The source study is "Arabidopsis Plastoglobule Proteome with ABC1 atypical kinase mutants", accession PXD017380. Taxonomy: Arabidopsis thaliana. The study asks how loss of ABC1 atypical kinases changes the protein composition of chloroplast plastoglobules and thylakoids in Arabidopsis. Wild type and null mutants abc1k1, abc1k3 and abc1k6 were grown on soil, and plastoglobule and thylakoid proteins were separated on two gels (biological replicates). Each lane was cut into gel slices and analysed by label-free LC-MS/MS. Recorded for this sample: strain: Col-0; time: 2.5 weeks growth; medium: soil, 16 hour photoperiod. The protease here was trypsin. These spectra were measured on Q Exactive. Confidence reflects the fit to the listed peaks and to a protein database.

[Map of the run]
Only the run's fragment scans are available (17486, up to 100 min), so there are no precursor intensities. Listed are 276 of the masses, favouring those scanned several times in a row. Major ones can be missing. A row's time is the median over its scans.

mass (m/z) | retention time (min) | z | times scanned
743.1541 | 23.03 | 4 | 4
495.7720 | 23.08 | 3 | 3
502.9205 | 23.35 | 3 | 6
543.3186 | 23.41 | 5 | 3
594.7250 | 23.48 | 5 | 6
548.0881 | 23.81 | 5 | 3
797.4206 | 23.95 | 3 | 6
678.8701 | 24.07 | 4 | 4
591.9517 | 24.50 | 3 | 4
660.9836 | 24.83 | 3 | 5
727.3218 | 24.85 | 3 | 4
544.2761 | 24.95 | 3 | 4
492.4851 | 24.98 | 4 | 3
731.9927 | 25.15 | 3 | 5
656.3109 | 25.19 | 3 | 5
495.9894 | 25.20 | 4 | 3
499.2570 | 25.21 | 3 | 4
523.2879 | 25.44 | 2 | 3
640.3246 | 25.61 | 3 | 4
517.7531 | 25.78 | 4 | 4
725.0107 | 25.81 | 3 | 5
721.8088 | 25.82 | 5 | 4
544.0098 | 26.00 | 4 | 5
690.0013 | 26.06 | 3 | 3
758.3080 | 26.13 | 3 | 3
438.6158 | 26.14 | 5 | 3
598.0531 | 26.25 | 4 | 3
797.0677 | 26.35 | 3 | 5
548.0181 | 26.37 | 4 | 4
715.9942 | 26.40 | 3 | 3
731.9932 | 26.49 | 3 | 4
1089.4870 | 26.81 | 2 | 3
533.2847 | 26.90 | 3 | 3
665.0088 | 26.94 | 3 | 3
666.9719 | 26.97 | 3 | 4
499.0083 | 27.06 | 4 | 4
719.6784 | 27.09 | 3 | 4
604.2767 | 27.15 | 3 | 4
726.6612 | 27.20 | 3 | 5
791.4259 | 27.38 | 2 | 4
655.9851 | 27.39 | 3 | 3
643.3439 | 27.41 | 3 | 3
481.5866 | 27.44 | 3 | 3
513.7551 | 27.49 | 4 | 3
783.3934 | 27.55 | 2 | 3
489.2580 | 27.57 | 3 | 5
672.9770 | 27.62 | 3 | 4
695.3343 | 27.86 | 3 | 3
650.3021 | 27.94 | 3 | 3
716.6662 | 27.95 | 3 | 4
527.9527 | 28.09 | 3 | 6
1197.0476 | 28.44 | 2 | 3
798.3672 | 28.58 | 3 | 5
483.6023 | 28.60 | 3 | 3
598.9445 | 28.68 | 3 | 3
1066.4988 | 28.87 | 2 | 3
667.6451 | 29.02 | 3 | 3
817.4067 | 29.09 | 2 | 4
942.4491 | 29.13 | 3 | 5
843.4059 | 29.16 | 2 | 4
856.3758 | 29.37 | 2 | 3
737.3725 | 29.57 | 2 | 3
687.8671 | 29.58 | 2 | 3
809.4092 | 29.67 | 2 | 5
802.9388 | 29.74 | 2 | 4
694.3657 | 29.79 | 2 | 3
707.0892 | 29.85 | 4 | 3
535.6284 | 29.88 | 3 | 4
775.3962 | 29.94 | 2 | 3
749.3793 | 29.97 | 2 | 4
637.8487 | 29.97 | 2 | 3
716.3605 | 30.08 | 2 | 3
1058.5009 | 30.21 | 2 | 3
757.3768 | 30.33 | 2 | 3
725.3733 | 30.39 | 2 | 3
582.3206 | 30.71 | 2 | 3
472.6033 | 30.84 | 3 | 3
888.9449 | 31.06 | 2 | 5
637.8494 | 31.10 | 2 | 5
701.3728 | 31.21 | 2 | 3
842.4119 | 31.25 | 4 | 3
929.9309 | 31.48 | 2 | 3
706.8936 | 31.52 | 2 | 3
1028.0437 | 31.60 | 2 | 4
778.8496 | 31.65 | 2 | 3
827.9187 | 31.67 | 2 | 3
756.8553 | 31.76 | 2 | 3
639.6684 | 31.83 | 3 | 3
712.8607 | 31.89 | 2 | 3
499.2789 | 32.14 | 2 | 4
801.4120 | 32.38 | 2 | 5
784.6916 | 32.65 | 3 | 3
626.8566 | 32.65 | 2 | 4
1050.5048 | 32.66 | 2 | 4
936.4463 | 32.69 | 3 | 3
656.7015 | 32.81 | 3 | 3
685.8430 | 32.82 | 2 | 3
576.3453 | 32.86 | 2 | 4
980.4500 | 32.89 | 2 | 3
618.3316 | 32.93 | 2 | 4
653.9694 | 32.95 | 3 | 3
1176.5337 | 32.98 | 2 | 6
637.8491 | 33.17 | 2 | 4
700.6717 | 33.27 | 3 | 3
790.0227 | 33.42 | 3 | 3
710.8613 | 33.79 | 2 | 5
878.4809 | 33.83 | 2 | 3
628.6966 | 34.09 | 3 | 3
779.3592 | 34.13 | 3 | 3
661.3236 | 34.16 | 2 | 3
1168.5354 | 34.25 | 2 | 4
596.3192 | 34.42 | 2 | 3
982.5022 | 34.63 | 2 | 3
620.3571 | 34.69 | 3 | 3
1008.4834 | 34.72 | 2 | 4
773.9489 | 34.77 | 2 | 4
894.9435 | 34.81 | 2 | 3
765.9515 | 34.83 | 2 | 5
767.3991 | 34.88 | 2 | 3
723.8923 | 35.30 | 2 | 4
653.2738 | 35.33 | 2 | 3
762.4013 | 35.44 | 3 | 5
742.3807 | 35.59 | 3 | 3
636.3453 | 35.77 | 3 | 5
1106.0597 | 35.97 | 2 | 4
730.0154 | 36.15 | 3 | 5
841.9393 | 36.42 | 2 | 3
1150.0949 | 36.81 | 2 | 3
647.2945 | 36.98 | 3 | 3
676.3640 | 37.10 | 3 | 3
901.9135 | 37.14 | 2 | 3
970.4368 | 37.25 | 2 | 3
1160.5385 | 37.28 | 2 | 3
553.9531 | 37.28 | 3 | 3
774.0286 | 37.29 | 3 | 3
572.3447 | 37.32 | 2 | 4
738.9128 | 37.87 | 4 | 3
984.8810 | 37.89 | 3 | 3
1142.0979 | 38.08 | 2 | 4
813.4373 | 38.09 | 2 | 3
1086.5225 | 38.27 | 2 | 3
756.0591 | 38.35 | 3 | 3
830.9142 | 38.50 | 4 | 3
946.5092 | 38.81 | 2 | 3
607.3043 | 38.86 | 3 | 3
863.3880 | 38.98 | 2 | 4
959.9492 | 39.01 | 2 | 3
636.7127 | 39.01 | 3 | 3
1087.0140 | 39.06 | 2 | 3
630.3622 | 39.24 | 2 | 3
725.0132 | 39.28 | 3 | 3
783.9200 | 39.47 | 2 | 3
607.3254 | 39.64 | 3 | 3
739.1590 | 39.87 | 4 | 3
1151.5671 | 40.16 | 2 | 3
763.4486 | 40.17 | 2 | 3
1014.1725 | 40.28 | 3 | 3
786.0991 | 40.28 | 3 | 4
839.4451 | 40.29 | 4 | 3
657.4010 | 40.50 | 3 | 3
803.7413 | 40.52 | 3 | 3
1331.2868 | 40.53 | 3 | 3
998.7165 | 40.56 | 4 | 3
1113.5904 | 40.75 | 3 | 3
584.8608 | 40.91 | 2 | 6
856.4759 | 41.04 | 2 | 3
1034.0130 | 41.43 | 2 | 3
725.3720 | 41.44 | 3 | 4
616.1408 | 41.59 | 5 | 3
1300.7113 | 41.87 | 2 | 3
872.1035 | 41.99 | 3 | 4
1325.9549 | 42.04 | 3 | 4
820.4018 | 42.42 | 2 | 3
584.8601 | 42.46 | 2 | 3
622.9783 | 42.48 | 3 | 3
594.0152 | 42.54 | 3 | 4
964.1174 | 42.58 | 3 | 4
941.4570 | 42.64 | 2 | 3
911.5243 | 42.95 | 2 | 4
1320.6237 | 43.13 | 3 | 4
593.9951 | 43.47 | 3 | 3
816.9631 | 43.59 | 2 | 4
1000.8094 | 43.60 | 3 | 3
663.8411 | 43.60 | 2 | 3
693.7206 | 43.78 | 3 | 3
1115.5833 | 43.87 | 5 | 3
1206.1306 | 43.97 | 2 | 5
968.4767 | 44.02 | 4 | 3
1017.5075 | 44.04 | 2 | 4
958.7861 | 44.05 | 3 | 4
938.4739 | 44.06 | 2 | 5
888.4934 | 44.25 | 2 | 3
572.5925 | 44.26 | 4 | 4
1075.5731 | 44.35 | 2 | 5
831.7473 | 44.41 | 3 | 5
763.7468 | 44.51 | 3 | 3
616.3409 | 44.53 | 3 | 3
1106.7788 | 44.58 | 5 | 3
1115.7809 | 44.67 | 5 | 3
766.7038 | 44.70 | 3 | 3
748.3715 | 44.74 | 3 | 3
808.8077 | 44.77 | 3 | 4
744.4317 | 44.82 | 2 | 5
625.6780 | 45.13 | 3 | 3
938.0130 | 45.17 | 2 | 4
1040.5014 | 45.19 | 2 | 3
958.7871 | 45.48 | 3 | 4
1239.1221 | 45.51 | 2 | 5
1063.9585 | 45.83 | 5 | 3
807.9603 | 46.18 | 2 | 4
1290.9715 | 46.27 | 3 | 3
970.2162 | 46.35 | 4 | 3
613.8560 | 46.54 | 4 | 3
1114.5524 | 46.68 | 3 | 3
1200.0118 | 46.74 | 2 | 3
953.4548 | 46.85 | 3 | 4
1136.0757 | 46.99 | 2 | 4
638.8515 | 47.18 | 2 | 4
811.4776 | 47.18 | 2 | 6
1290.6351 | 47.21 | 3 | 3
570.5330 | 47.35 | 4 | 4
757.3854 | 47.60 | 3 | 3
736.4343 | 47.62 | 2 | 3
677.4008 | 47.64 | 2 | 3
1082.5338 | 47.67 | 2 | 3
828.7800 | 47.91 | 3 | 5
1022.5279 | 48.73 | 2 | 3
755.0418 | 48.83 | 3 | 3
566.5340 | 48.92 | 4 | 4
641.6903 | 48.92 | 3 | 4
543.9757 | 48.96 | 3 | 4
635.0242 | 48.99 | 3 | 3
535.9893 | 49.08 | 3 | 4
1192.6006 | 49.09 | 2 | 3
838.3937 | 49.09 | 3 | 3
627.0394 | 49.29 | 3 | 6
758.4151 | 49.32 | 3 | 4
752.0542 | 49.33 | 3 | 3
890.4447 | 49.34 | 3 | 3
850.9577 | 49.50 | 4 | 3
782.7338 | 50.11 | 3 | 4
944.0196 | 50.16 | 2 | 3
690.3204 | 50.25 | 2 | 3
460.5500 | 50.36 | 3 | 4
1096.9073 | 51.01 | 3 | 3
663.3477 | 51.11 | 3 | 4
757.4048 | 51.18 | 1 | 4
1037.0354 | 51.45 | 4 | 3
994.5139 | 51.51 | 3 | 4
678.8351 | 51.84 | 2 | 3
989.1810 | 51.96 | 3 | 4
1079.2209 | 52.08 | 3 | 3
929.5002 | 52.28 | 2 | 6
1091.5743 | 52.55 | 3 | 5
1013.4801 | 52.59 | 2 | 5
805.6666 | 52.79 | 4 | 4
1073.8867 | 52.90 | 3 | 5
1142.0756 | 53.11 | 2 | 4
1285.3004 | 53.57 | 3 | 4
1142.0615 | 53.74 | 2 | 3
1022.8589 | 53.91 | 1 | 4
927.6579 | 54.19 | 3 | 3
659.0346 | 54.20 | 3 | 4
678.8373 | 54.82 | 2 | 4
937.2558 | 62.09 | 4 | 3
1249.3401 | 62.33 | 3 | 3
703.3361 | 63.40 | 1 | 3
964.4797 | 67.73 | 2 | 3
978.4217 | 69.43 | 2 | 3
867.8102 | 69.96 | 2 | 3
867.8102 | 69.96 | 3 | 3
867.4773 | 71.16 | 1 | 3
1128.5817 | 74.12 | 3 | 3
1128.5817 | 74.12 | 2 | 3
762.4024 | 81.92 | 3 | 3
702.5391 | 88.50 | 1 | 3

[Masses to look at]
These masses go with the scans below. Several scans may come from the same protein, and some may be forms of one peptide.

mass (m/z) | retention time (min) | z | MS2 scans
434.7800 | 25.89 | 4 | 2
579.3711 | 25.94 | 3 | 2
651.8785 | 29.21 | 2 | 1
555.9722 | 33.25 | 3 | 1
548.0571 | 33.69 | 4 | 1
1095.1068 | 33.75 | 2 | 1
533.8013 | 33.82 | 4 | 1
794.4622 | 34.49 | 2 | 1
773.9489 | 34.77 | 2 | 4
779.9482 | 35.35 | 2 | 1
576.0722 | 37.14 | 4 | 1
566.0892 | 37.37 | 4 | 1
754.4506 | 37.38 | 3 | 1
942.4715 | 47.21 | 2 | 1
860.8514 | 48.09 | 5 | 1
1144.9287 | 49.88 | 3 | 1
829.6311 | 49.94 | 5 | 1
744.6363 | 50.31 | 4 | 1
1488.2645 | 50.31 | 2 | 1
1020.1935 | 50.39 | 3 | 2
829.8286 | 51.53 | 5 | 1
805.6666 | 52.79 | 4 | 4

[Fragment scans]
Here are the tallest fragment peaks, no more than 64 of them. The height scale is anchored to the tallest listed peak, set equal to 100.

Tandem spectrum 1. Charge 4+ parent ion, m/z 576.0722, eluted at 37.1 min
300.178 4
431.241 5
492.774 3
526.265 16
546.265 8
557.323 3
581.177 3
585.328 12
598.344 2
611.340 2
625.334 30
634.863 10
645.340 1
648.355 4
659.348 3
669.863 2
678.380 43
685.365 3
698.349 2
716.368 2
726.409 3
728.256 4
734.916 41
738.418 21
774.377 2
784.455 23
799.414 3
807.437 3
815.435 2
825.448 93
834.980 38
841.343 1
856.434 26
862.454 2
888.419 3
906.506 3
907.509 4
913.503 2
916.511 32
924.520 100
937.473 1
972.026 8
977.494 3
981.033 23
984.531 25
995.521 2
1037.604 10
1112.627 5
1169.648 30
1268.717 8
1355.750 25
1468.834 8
Peak labels:
y12^2 678.380
y13^2 734.916
y15^2 834.980
y16^2 916.511
y10 1169.648
y7 856.434
y8 984.531
y12 1355.750
y17^2 981.033
y14^2 784.455
y10^2 585.328
y11^2 634.863
y11 1268.717
y13 1468.834
y17-H2O^2 972.026
y9 1112.627
y16-H2O^2 907.509
y8^2 492.774
y13-NH3^2 726.409
y6 799.414
y5 685.365
y16^3 611.340
y12-NH3^2 669.863
b8-H2O 815.435
b7-H2O 716.368
Leading candidate: GLGLEYTVISVGKKGNSYFLR
P(correct): 0.99
Protein: ATP synthase gamma chain 1, chloroplastic (ATPC1, Q01908)
Probably co-isolated: LLVSLVTSYR [z=2] - y4 526.265, y5 625.334, y6 738.418, y7 825.448, y8 924.520, y9 1037.604

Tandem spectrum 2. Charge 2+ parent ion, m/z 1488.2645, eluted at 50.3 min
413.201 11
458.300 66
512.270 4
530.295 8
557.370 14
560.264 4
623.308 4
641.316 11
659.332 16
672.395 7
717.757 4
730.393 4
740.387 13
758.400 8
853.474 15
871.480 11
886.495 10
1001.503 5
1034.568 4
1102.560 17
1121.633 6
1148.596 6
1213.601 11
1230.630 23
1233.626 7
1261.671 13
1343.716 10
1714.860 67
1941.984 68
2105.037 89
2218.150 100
Peak labels:
y19 2218.150
y18 2105.037
y17 1941.984
y15 1714.860
y4 458.300
y11 1230.630
y10 1102.560
b6 659.332
b8-H2O 853.474
y5 557.370
b11 1261.671
b7-H2O 740.387
b6-H2O 641.316
b8 871.480
b4-H2O 413.201
y11-NH3 1213.601
y8 886.495
y12 1343.716
b5 530.295
b7 758.400
y6 672.395
b10 1148.596
y9 1001.503
b5-H2O 512.270
Leading candidate: SETLVEVLYNINEQLQTDDVDVPLTK
P(correct): 0.99
Protein: ATP synthase gamma chain 1, chloroplastic (ATPC1, Q01908)

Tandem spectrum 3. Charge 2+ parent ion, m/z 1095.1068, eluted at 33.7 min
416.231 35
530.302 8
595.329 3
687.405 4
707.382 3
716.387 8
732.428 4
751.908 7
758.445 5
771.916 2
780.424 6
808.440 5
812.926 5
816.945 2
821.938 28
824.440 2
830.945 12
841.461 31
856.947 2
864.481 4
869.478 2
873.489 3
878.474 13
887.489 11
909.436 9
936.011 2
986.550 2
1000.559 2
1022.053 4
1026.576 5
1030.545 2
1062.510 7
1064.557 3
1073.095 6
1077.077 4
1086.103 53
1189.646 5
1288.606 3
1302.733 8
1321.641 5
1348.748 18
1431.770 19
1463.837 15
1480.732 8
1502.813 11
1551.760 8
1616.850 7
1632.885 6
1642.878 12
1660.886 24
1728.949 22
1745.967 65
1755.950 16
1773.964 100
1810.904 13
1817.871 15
Peak labels:
b15 1773.964
a15 1745.967
precursor-H2O^2 1086.103
b7 841.461
b14-H2O^2 821.938
b14 1660.886
b11 1431.770
y12 1348.748
b15-H2O 1755.950
b15-H2O^2 878.474
b14^2 830.945
b14-H2O 1642.878
b12 1502.813
y9 887.489
b11^2 716.387
b10 1302.733
b4 530.302
b12^2 751.908
b13^2 780.424
a14 1632.885
y8 758.445
b8 1026.576
b9 1189.646
y7 687.405
b18^2 1022.053
b11-H2O^2 707.382
b9^2 595.329
b7-NH3 824.440
b17^2 986.550
y9-H2O 869.478
b16^2 936.011
y10 1000.559
b13-NH3^2 771.916
Leading candidate: RPYIPVDK(cam)YLEAGTLPTAK
P(correct): 0.90
Protein: ATP synthase gamma chain 1, chloroplastic (ATPC1, Q01908)

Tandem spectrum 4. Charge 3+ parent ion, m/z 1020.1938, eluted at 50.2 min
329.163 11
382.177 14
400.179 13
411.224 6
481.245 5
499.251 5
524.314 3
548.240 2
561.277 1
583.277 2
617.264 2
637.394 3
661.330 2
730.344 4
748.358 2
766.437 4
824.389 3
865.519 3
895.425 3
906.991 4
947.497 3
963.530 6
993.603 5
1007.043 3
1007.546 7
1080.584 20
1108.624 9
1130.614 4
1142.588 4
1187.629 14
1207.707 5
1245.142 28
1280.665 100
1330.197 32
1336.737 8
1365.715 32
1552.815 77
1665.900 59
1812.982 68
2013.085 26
Peak labels:
y22^2 1280.665
y13 1552.815
y15 1812.982
y14 1665.900
y23^2 1330.197
y24^2 1365.715
y21^2 1245.142
y17 2013.085
y18^2 1080.584
b4-H2O 382.177
y20^2 1187.629
b4 400.179
y9 1108.624
y11 1336.737
y17^2 13C 1007.546
y16^2 963.530
y3 411.224
b5-H2O 481.245
b5 499.251
y8 993.603
y10 1207.707
y15^2 906.991
y6 766.437
y4 524.314
y17^2 1007.043
y7 865.519
y5 637.394
Leading candidate: EAQAVADDVFSLFISEEVDKVELLYTK
P(correct): 0.99
Protein: ATP synthase gamma chain 1, chloroplastic (ATPC1, Q01908)

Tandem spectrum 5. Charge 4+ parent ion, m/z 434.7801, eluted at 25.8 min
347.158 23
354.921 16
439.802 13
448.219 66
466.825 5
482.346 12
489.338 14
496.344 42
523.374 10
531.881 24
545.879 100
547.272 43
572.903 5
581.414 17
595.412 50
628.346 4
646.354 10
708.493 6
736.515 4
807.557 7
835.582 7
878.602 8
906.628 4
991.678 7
Peak labels:
b10^2 545.879
y4 448.219
b11^2 595.412
b9^2 496.344
b8^2 439.802
y6 646.354
b8 878.602
b9 991.678
b7 807.557
b6 708.493
y6-H2O 628.346
Leading candidate: VRPVKKVALVVVTGDR
P(correct): 0.90
Protein: ATP synthase gamma chain 1, chloroplastic (ATPC1, Q01908)

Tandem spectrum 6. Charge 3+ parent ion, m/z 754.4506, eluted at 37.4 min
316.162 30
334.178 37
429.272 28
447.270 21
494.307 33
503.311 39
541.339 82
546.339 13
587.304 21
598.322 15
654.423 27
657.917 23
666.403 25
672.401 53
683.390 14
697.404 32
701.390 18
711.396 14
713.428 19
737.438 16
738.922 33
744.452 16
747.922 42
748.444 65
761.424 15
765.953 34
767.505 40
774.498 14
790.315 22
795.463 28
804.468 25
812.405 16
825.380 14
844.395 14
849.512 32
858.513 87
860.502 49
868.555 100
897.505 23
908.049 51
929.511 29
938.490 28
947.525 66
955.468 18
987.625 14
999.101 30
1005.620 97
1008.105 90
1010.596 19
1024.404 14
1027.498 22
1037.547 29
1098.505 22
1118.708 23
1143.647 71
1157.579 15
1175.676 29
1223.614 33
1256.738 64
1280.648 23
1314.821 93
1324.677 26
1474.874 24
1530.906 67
Peak labels:
y8 868.555
y9 1005.620
y12 1314.821
y18^2 1008.105
y15^2 858.513
y5 541.339
b10 1143.647
y14 1530.906
b8 947.525
precursor-H2O^3 748.444
b11 1256.738
y16^2 908.049
b13^2 747.922
y7 767.505
y9^2 503.311
b3 334.178
y14^2 765.953
b13-H2O^2 738.922
y9-H2O^2 494.307
b12^2 697.404
y15-H2O^2 849.512
y18-H2O^2 999.101
b8-H2O 929.511
b14-H2O^2 795.463
y6 654.423
b14^2 804.468
y10 1118.708
y12^2 657.917
b5 546.339
Leading candidate: FVSLVK(cam)SEPVIHTLLPLSPK
P(correct): 0.90
Protein: ATP synthase gamma chain 1, chloroplastic (ATPC1, Q01908)

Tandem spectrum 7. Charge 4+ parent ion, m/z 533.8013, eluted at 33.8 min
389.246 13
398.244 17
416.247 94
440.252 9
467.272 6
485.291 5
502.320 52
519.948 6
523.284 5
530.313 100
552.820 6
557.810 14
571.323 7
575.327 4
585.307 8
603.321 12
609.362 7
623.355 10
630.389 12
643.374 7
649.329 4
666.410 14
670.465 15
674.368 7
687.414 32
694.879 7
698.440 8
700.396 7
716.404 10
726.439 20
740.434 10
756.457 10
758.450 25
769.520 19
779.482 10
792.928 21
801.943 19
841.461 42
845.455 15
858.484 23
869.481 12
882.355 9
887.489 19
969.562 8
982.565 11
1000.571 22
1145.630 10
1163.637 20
Relative to scan 3, this peptide measures about 57.02 Da lighter. Recurring here: that scan's b4, b7, y7, y8, y9 and y10. Shifted by that mass: that scan's b8 to 969.562.
Peak labels:
b4 530.313
y4 416.247
a4 502.320
b7 841.461
y7 687.414
y8 758.450
y16^2 858.484
y10 1000.571
y15-H2O^2 792.928
y11 1163.637
b6 726.439
y15^2 801.943
y9 887.489
y4-H2O 398.244
b9-H2O^2 557.810
y9-H2O 869.481
y6 630.389
int(PVDKY) 603.321
y10-H2O 982.565
y11-H2O 1145.630
b10^2 623.355
int(PVDKYL) 716.404
y8-H2O 740.434
int(PVDK) 440.252
a6 698.440
b8 969.562
b5-H2O 609.362
y13-H2O^2 694.879
b8^2 485.291
Leading candidate: RPYIPVDKYLEAGTLPTAK
P(correct): 0.99
Protein: ATP synthase gamma chain 1, chloroplastic (ATPC1, Q01908)

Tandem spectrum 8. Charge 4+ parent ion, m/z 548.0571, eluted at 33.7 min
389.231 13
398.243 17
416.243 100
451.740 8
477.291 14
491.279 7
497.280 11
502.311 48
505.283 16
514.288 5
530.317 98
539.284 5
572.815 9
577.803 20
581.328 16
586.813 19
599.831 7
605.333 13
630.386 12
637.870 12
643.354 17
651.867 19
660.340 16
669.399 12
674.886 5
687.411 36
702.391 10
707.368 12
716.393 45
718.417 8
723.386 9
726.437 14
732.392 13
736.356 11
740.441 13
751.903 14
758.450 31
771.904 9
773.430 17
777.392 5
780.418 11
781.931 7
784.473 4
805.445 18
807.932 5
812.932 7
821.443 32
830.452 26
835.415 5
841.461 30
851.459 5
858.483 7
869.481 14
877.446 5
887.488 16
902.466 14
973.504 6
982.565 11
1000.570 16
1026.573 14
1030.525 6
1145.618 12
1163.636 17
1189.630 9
The same neutral mass as scan 3, in a different charge state and at about the same time. The peaks in common include that scan's b9, b11^2, b12^2, b13^2, y7, y8, y9 and y10.
Peak labels:
y4 416.243
b4 530.317
b11^2 716.393
y7 687.411
y15-H2O^2 821.443
y8 758.450
b7 841.461
y15^2 830.452
b9-NH3^2 586.813
b10^2 651.867
b10-NH3^2 643.354
y11 1163.636
y4-H2O 398.243
y14-NH3^2 773.430
y10 1000.570
y9 887.488
int(PVDK(cam)Y) 660.340
b8-NH3^2 505.283
b6 726.437
b8 1026.573
y9-H2O 869.481
b12^2 751.903
y13^2 732.392
y8-H2O 740.441
a3 389.231
y6 630.386
b11-H2O^2 707.368
y11-H2O 1145.618
y7-H2O 669.399
y10-H2O 982.565
b13^2 780.418
b13-NH3^2 771.904
y13-H2O^2 723.386
b9 1189.630
y14^2 781.931
y12^2 674.886
Leading candidate: RPYIPVDK(cam)YLEAGTLPTAK
P(correct): 0.90
Protein: ATP synthase gamma chain 1, chloroplastic (ATPC1, Q01908)

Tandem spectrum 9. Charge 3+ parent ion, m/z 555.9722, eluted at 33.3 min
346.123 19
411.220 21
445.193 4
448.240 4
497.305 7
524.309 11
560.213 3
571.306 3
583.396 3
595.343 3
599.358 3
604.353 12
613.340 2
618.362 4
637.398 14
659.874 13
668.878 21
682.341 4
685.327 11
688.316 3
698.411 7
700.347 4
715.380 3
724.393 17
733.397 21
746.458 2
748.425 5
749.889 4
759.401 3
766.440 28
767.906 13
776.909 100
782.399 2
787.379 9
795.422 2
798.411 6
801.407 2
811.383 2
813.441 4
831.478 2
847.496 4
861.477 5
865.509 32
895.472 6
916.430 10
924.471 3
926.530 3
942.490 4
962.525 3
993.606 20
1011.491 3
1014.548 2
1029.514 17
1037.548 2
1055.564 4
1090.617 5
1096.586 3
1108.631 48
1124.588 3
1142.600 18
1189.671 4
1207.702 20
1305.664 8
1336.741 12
Relative to scan 4, the neutral mass is about 1392.66 Da lighter. Shared peaks include scan 4's y4, y5, y6, y7, y8, y9, y10 and y11.
Peak labels:
y13^2 776.909
y9 1108.631
y7 865.509
y6 766.440
y12^2 733.397
y3 411.220
y11^2 668.878
y10 1207.702
y8 993.606
b10 1142.600
b9 1029.514
y12-H2O^2 724.393
y5 637.398
y13-H2O^2 767.906
y11-H2O^2 659.874
y10^2 604.353
y11 1336.741
y4 524.309
y8^2 497.305
y6-H2O 748.425
y9-H2O 1090.617
int(SEEV) 445.193
y7-H2O 847.496
y10-H2O^2 595.343
b10-H2O 1124.588
b7 801.407
Leading candidate: ISEEVDKVELLYTK
P(correct): 0.99
Protein: ATP synthase gamma chain 1, chloroplastic (ATPC1, Q01908)

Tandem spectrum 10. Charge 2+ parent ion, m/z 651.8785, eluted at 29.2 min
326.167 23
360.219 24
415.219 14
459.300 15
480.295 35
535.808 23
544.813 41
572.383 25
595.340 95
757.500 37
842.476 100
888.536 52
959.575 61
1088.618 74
Peak labels:
y11^2 595.340
y10 1088.618
y9 959.575
y8 888.536
y10^2 544.813
y7 757.500
y9^2 480.295
y6 572.383
y4 360.219
y10-H2O^2 535.808
b3-H2O 326.167
y5 459.300
b4 415.219
Leading candidate: ITEAMK(cam)LVAAAK
P(correct): 0.75
Protein: ATP synthase gamma chain 1, chloroplastic (ATPC1, Q01908), if the peptide is right

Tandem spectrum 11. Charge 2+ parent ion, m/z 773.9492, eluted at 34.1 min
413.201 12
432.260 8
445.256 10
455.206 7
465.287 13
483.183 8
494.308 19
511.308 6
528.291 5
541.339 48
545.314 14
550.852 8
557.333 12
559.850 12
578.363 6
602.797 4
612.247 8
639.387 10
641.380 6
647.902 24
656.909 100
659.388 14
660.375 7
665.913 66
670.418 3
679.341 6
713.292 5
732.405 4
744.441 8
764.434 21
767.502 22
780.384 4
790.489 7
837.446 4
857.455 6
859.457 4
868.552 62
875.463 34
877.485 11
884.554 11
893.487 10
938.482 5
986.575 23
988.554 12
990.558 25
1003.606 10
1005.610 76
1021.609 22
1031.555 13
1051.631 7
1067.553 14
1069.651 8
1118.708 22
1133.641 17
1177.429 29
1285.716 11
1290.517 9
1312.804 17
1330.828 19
Peak labels:
y12-H2O^2 656.909
y9 1005.610
y12^2 665.913
y8 868.552
y5 541.339
b8-H2O 875.463
y7 767.502
y10 1118.708
y9-H2O^2 494.308
y12 1330.828
y12-H2O 1312.804
y10^2 559.850
b9-H2O 988.554
b12-H2O 1285.716
b8 893.487
y10-H2O^2 550.852
b6 679.341
b7 780.384
Leading candidate: SEP(ox)VIHTLLPLSPK
P(correct): 0.45
Alternatives: SEPVIH(ox)TLLPLSPK (confidence 0.30)
Protein: ATP synthase gamma chain 1, chloroplastic (ATPC1, Q01908), if the peptide is right

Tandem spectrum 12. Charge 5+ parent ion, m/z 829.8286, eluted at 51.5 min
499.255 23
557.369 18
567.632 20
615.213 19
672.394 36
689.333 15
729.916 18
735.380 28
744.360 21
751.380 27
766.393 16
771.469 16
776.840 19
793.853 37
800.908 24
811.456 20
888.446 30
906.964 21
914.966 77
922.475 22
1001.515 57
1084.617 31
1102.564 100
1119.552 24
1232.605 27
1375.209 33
Compared with scan 2, this peptide measures about 1169.59 Da heavier. Recurring here: scan 2's y5, y6, y9 and y10.
Peak labels:
y10 1102.564
b17^2 914.966
y9 1001.515
y6 672.394
b15^2 800.908
b5 499.255
b14^2 744.360
y5 557.369
y7 771.469
Leading candidate: AQEAVVN(deam)GRPFSETLVEVLYNINEQLQTDDVDVPLTK
P(correct): 0.70
Protein: ATP synthase gamma chain 1, chloroplastic (ATPC1, Q01908), if the peptide is right

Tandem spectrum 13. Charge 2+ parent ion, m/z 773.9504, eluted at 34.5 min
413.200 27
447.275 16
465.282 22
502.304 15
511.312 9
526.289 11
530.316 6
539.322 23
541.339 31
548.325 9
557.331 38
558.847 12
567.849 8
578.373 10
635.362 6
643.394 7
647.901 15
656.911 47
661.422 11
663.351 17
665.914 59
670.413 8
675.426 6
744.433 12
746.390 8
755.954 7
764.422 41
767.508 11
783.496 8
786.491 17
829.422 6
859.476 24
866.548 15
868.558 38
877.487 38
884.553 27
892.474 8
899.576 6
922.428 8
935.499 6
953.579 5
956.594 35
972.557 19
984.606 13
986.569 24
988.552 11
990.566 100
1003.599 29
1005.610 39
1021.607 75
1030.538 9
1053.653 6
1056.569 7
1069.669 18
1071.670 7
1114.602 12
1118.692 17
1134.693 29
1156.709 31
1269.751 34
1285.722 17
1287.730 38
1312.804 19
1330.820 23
Peak labels:
b9 990.566
y9 1021.607
y12^2 665.914
y12-H2O^2 656.911
y5 557.331
b12 1287.730
b8 877.487
y9-H2O 1003.599
y10 1134.693
b4 413.200
y8 884.553
b8-H2O 859.476
y5-H2O 539.322
y12 1330.820
int(IHTL) 465.282
b9-H2O 972.557
y12-H2O 1312.804
b6 663.351
int(PVIH) 447.275
y9-H2O^2 502.304
y8-H2O 866.548
y10-H2O^2 558.847
b5 526.289
int(PVIHT) 548.325
y9^2 511.312
y10^2 567.849
b7-H2O 746.390
y6 670.413
y7 783.496
b12-H2O^2 635.362
Leading candidate: SEPVIHTLLPLSP(ox)K
P(correct): 0.65
Alternatives: SEPVIHTLLP(ox)LSPK (confidence 0.10)
Protein: ATP synthase gamma chain 1, chloroplastic (ATPC1, Q01908), if the peptide is right

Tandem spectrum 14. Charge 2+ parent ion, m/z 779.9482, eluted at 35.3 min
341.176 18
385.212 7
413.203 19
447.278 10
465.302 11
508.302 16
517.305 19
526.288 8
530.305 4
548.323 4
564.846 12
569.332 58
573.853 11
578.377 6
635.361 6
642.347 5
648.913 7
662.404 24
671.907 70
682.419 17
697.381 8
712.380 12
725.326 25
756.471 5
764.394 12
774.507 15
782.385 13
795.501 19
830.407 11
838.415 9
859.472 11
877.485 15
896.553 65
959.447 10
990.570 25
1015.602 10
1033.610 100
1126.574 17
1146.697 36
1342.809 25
Peak labels:
y9 1033.610
y12^2 671.907
y8 896.553
y5 569.332
y10 1146.697
b9 990.570
y12 1342.809
y9^2 517.305
b4 413.203
y7 795.501
y3-H2O 341.176
y6 682.419
y9-H2O^2 508.302
b8 877.485
y10-H2O^2 564.846
b7 764.394
y10^2 573.853
b8-H2O 859.472
y9-H2O 1015.602
b5 526.288
a4 385.212
int(PVIHT) 548.323
Leading candidate: SEPVIHTLLPLS(fo)PK
P(correct): 0.85
Protein: ATP synthase gamma chain 1, chloroplastic (ATPC1, Q01908)

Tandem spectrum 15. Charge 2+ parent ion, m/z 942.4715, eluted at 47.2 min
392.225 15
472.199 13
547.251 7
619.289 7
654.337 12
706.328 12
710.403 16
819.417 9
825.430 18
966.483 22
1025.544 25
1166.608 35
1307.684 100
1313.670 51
Peak labels:
y11 1313.670
y10 1166.608
y8 966.483
b5 472.199
y6 706.328
y7 819.417
y5 619.289
Leading candidate: AVADDVFSLFISEEVDK
P(correct): 0.90
Protein: ATP synthase gamma chain 1, chloroplastic (ATPC1, Q01908)

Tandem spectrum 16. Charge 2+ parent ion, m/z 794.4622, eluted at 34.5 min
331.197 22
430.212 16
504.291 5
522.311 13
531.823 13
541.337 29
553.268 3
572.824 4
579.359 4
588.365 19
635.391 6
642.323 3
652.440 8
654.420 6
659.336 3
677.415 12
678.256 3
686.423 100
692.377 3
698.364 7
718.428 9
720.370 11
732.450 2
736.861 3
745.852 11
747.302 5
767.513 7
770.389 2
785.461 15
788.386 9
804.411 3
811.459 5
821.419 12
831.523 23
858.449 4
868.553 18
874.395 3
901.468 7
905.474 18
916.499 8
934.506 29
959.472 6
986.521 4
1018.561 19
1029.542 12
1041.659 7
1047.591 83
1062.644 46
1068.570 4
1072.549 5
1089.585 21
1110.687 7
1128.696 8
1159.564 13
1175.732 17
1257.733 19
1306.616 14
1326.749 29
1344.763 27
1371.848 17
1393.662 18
Relative to scan 14, this peptide measures about 29.03 Da heavier. Shifted by that mass, divided by the ion's charge: that scan's y9 to 1062.644, y9^2 to 531.823, y10 to 1175.732, y10^2 to 588.365, y12 to 1371.848.
Peak labels:
y12^2 686.423
b9 1047.591
y9 1062.644
b8 934.506
y5 541.337
b12-H2O 1326.749
b12 1344.763
y3 331.197
y10^2 588.365
b11 1257.733
y8 868.553
y10 1175.732
y12 1371.848
precursor-H2O^2 785.461
int(IH(cam)TL) 522.311
y9^2 531.823
b7 821.419
y12-H2O^2 677.415
b6 720.370
int(PVIH(cam)TL) 718.428
b8-H2O 916.499
y7 767.513
y6 654.420
b10^2 572.824
y10-H2O^2 579.359
a6 692.377
Leading candidate: SEPVIH(cam)TLLPLSPK
P(correct): 0.90
Protein: ATP synthase gamma chain 1, chloroplastic (ATPC1, Q01908)

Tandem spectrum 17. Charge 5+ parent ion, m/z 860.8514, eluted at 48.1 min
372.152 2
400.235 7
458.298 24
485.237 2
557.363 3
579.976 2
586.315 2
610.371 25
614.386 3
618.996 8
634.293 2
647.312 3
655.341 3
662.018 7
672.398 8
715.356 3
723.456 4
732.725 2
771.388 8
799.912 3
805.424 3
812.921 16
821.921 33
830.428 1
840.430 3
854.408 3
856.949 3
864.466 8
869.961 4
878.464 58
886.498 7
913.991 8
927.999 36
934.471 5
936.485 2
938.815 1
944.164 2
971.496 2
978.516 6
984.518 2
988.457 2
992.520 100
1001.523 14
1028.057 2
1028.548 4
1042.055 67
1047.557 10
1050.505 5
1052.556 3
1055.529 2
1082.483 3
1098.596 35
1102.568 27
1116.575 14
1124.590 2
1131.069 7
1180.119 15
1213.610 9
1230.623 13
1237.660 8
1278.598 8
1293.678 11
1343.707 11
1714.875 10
Against scan 2, the neutral mass is about 1324.71 Da heavier. Shared peaks include that scan's y5, y6, y8, y9, y10, y11, y12 and y15.
Peak labels:
b18^2 992.520
b19^2 1042.055
b16^2 878.464
b17^2 927.999
b20^2 1098.596
b15^2 821.921
y10 1102.568
y4 458.298
b15-H2O^2 812.921
b21^2 1180.119
y9 1001.523
y11 1230.623
b23^2 1293.678
y12 1343.707
y15 1714.875
y11-NH3 1213.610
b14^2 771.388
y6 672.398
b17^3 618.996
y8 886.498
b18^3 662.018
b16-NH3^2 869.961
y5 557.363
b6 655.341
int(NEQ) 372.152
y17^2 971.496
b20^3 732.725
int(INEQ) 485.237
Leading candidate: RAQEAVVNGRPFSETLVEVLYNINEQLQTDDVDVPLTK
P(correct): 0.90
Protein: ATP synthase gamma chain 1, chloroplastic (ATPC1, Q01908)

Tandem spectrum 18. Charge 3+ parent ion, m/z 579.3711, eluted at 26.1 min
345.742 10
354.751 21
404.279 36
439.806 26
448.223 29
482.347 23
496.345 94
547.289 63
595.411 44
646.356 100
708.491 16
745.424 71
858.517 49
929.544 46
Same neutral mass as scan 5, at another charge and at about the same time. Shared peaks include scan 5's b6, b8^2, b9^2, b11^2, y4 and y6.
Peak labels:
y6 646.356
b9^2 496.345
y7 745.424
y5 547.289
y8 858.517
y9 929.544
b11^2 595.411
b7^2 404.279
y4 448.223
b8^2 439.806
b6^2 354.751
b6 708.491
b6-H2O^2 345.742
Leading candidate: VRPVKKVALVVVTGDR
P(correct): 0.90
Protein: ATP synthase gamma chain 1, chloroplastic (ATPC1, Q01908)

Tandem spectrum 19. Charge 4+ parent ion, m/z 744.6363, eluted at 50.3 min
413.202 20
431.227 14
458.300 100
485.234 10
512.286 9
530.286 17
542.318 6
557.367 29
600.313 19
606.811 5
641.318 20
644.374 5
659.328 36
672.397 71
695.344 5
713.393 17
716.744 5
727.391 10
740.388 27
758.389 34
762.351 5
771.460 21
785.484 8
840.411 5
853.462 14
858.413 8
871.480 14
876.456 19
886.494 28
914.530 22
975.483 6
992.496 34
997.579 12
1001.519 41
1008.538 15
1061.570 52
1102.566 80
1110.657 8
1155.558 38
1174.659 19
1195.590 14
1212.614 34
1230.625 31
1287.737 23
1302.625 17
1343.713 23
Same neutral mass as scan 2, in a different charge state and at about the same time. Recurring here: that scan's y4, y5, y6, y8, y9, y10, y11 and y12.
Peak labels:
y4 458.300
y10 1102.566
y6 672.397
y9 1001.519
b6 659.328
b7 758.389
y11-H2O 1212.614
y11 1230.625
y5 557.367
y8 886.494
precursor-NH3^4 740.388
y12 1343.713
y7 771.460
b4-H2O 413.202
b6-H2O 641.318
b5 530.286
b8 871.480
b8-H2O 853.462
int(INEQ) 485.234
y13-H2O^2 727.391
y11-H2O^2 606.811
Leading candidate: SETLVEVLYNINEQLQTDDVDVPLTK
P(correct): 0.99
Protein: ATP synthase gamma chain 1, chloroplastic (ATPC1, Q01908)

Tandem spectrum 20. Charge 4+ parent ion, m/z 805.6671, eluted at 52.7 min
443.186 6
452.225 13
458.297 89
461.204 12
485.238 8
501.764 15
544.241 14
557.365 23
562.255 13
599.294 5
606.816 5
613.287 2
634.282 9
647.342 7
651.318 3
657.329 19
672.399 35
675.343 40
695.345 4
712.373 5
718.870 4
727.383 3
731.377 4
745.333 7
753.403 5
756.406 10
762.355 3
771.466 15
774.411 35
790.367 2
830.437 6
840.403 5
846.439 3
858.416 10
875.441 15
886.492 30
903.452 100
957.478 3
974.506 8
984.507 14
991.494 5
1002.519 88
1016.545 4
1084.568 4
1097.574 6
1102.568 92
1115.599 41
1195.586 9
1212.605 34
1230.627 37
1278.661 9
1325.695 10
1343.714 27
Relative to scan 19, the neutral mass is about 244.12 Da heavier. The peaks in common include scan 19's y4, y5, y6, y7, y8, y10, y11 and y12. Moved by the same mass: scan 19's b5 to 774.411 (b7 here), b6 to 903.452 (b8 here), b7 to 1002.519 (b9 here), b8 to 1115.599 (b10 here).
Peak labels:
b8 903.452
y10 1102.568
y4 458.297
b9 1002.519
b10 1115.599
b6 675.343
y11 1230.627
b7 774.411
y6 672.399
y11-H2O 1212.605
y8 886.492
y12 1343.714
y5 557.365
b6-H2O 657.329
y7 771.466
b5-H2O 544.241
b9-H2O 984.507
b5 562.255
b4 461.204
y12-H2O 1325.695
b7-H2O 756.406
b11 1278.661
int(INEQ) 485.238
a6 647.342
y11-H2O^2 606.816
y10-H2O 1084.568
y13-H2O^2 727.383
Leading candidate: PFSETLVEVLYNINEQLQTDDVDVPLTK
P(correct): 0.99
Protein: ATP synthase gamma chain 1, chloroplastic (ATPC1, Q01908)

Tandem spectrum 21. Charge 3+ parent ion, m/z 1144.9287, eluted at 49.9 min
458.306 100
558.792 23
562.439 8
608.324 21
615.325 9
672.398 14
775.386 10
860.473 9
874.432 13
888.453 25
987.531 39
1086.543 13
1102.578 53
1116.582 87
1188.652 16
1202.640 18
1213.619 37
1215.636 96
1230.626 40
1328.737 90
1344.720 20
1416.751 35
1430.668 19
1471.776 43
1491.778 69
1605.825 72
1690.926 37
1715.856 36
Against scan 20, this peptide measures about 213.12 Da heavier. Shared peaks include that scan's y4, y6, y10 and y11. Moved by the same mass: that scan's b5 to 775.386 (b7 here), b6 to 888.453 (b8 here), b7 to 987.531 (b9 here), b8 to 1116.582 (b10 here), b9 to 1215.636 (b11 here).
Peak labels:
y4 458.306
b11 1215.636
b12 1328.737
b10 1116.582
b14 1605.825
b13 1491.778
y10 1102.578
y13 1471.776
y11 1230.626
b9 987.531
y11-NH3 1213.619
b8 888.453
b10^2 558.792
b11^2 608.324
y6 672.398
b7 775.386
a8 860.473
Leading candidate: GRPFSETLVEVLYNINEQLQTDDVDVPLTK
P(correct): 0.90
Protein: ATP synthase gamma chain 1, chloroplastic (ATPC1, Q01908)

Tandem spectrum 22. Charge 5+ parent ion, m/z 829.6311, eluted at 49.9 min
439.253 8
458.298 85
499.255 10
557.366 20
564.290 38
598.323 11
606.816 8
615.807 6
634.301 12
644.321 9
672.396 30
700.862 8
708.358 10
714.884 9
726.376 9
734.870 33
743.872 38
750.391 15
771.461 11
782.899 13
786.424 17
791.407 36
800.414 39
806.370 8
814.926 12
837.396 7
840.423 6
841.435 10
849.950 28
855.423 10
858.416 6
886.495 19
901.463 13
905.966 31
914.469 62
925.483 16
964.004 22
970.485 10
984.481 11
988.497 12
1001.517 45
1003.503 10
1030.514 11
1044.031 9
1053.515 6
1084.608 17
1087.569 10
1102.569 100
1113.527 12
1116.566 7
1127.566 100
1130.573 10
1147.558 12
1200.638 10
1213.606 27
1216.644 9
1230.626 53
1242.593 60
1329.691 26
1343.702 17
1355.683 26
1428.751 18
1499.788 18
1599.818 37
Compared with scan 17, this peptide measures about 156.10 Da lighter. The peaks in common include scan 17's y4, y5, y6, y8, y9, y10, y11 and y12. Shifted by that mass, divided by the ion's charge: that scan's b15^2 to 743.872 (b14^2 here), b16^2 to 800.414 (b15^2 here), b17^2 to 849.950 (b16^2 here), b18^2 to 914.469 (b17^2 here), b19^2 to 964.004 (b18^2 here).
Peak labels:
y10 1102.569
y4 458.298
b17^2 914.469
y11 1230.626
y9 1001.517
b15^2 800.414
b14^2 743.872
b15 1599.818
b15-H2O^2 791.407
b14-H2O^2 734.870
b17-NH3^2 905.966
y6 672.396
b16^2 849.950
y11-NH3 1213.606
y23^2 1329.691
b18^2 964.004
y5 557.366
y8 886.495
y12 1343.702
b9 925.483
b6 598.323
y9-NH3 984.481
y7 771.461
b5 499.255
b16-NH3^2 841.435
y18-H2O^2 1044.031
y11-H2O^2 606.816
Leading candidate: AQEAVVNGRPFSETLVEVLYNINEQLQTDDVDVPLTK
P(correct): 0.90
Protein: ATP synthase gamma chain 1, chloroplastic (ATPC1, Q01908)

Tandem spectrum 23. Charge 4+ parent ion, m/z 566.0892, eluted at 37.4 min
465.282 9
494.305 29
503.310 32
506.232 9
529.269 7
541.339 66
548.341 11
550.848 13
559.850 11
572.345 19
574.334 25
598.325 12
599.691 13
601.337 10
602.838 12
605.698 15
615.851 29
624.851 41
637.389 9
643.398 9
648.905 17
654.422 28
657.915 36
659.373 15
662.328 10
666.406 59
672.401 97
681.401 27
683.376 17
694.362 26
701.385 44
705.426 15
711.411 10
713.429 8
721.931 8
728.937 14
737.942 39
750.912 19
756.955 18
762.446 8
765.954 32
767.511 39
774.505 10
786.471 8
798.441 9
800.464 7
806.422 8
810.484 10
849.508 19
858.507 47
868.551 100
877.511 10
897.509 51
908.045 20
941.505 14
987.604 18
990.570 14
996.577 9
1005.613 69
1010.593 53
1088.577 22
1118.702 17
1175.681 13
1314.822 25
Same neutral mass as scan 6, at another charge and at about the same time. Recurring here: that scan's y9, y9^2, y10, y12, y12^2, y14^2, y15^2 and y16^2.
Peak labels:
y8 868.551
y18^3 672.401
y9 1005.613
y5 541.339
y15^2 858.507
y7 767.511
y12^2 657.915
y9^2 503.310
y14^2 765.954
y9-H2O^2 494.305
y6 654.422
b15^3 574.334
y12 1314.822
y16^2 908.045
y15-H2O^2 849.508
y9-H2O 987.604
y14-H2O^2 756.955
y10 1118.702
y12-H2O^2 648.905
y19^3 705.426
y16^3 605.698
y10-H2O^2 550.848
y10^2 559.850
int(IHTL) 465.282
y6-NH3 637.389
y17^3 643.398
b6-H2O 713.429
b7-H2O 800.464
Leading candidate: FVSLVK(cam)SEPVIHTLLPLSPK
P(correct): 0.90
Protein: ATP synthase gamma chain 1, chloroplastic (ATPC1, Q01908)

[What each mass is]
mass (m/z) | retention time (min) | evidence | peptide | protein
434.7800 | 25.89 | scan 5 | VRPVKKVALVVVTGDR | ATPC1
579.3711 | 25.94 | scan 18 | VRPVKKVALVVVTGDR | ATPC1
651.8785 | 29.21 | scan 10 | ITEAMK(cam)LVAAAK (uncertain) | ATPC1, if the peptide is right
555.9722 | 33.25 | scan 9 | ISEEVDKVELLYTK | ATPC1
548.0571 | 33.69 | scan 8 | RPYIPVDK(cam)YLEAGTLPTAK | ATPC1
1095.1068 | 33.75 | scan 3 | RPYIPVDK(cam)YLEAGTLPTAK | ATPC1
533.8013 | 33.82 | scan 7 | RPYIPVDKYLEAGTLPTAK | ATPC1
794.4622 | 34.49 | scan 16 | SEPVIH(cam)TLLPLSPK | ATPC1
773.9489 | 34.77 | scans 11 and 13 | SEPVIHTLLPLSP(ox)K (uncertain) | ATPC1, if the peptide is right
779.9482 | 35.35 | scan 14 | SEPVIHTLLPLS(fo)PK | ATPC1
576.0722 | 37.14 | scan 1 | GLGLEYTVISVGKKGNSYFLR | ATPC1
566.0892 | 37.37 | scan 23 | FVSLVK(cam)SEPVIHTLLPLSPK | ATPC1
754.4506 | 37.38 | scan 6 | FVSLVK(cam)SEPVIHTLLPLSPK | ATPC1
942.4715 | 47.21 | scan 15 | AVADDVFSLFISEEVDK | ATPC1
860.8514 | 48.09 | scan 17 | RAQEAVVNGRPFSETLVEVLYNINEQLQTDDVDVPLTK | ATPC1
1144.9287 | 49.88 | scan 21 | GRPFSETLVEVLYNINEQLQTDDVDVPLTK | ATPC1
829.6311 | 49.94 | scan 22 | AQEAVVNGRPFSETLVEVLYNINEQLQTDDVDVPLTK | ATPC1
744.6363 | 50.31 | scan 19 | SETLVEVLYNINEQLQTDDVDVPLTK | ATPC1
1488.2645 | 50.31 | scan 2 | SETLVEVLYNINEQLQTDDVDVPLTK | ATPC1
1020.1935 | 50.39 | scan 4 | EAQAVADDVFSLFISEEVDKVELLYTK | ATPC1
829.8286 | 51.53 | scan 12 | AQEAVVN(deam)GRPFSETLVEVLYNINEQLQTDDVDVPLTK (uncertain) | ATPC1, if the peptide is right
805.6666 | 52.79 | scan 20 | PFSETLVEVLYNINEQLQTDDVDVPLTK | ATPC1

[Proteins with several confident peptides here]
- Scans 1, 2, 3, 4, 5, 6, 7, 8, 9, 14, 15, 16, 17, 18, 19, 20, 21, 22 and 23: 13 peptides of ATP synthase gamma chain 1, chloroplastic (ATPC1, Q01908). These scans cover residues 83-136 and 159-245 of its 373 residues. Scans 10, 11, 12 and 13 may belong here too.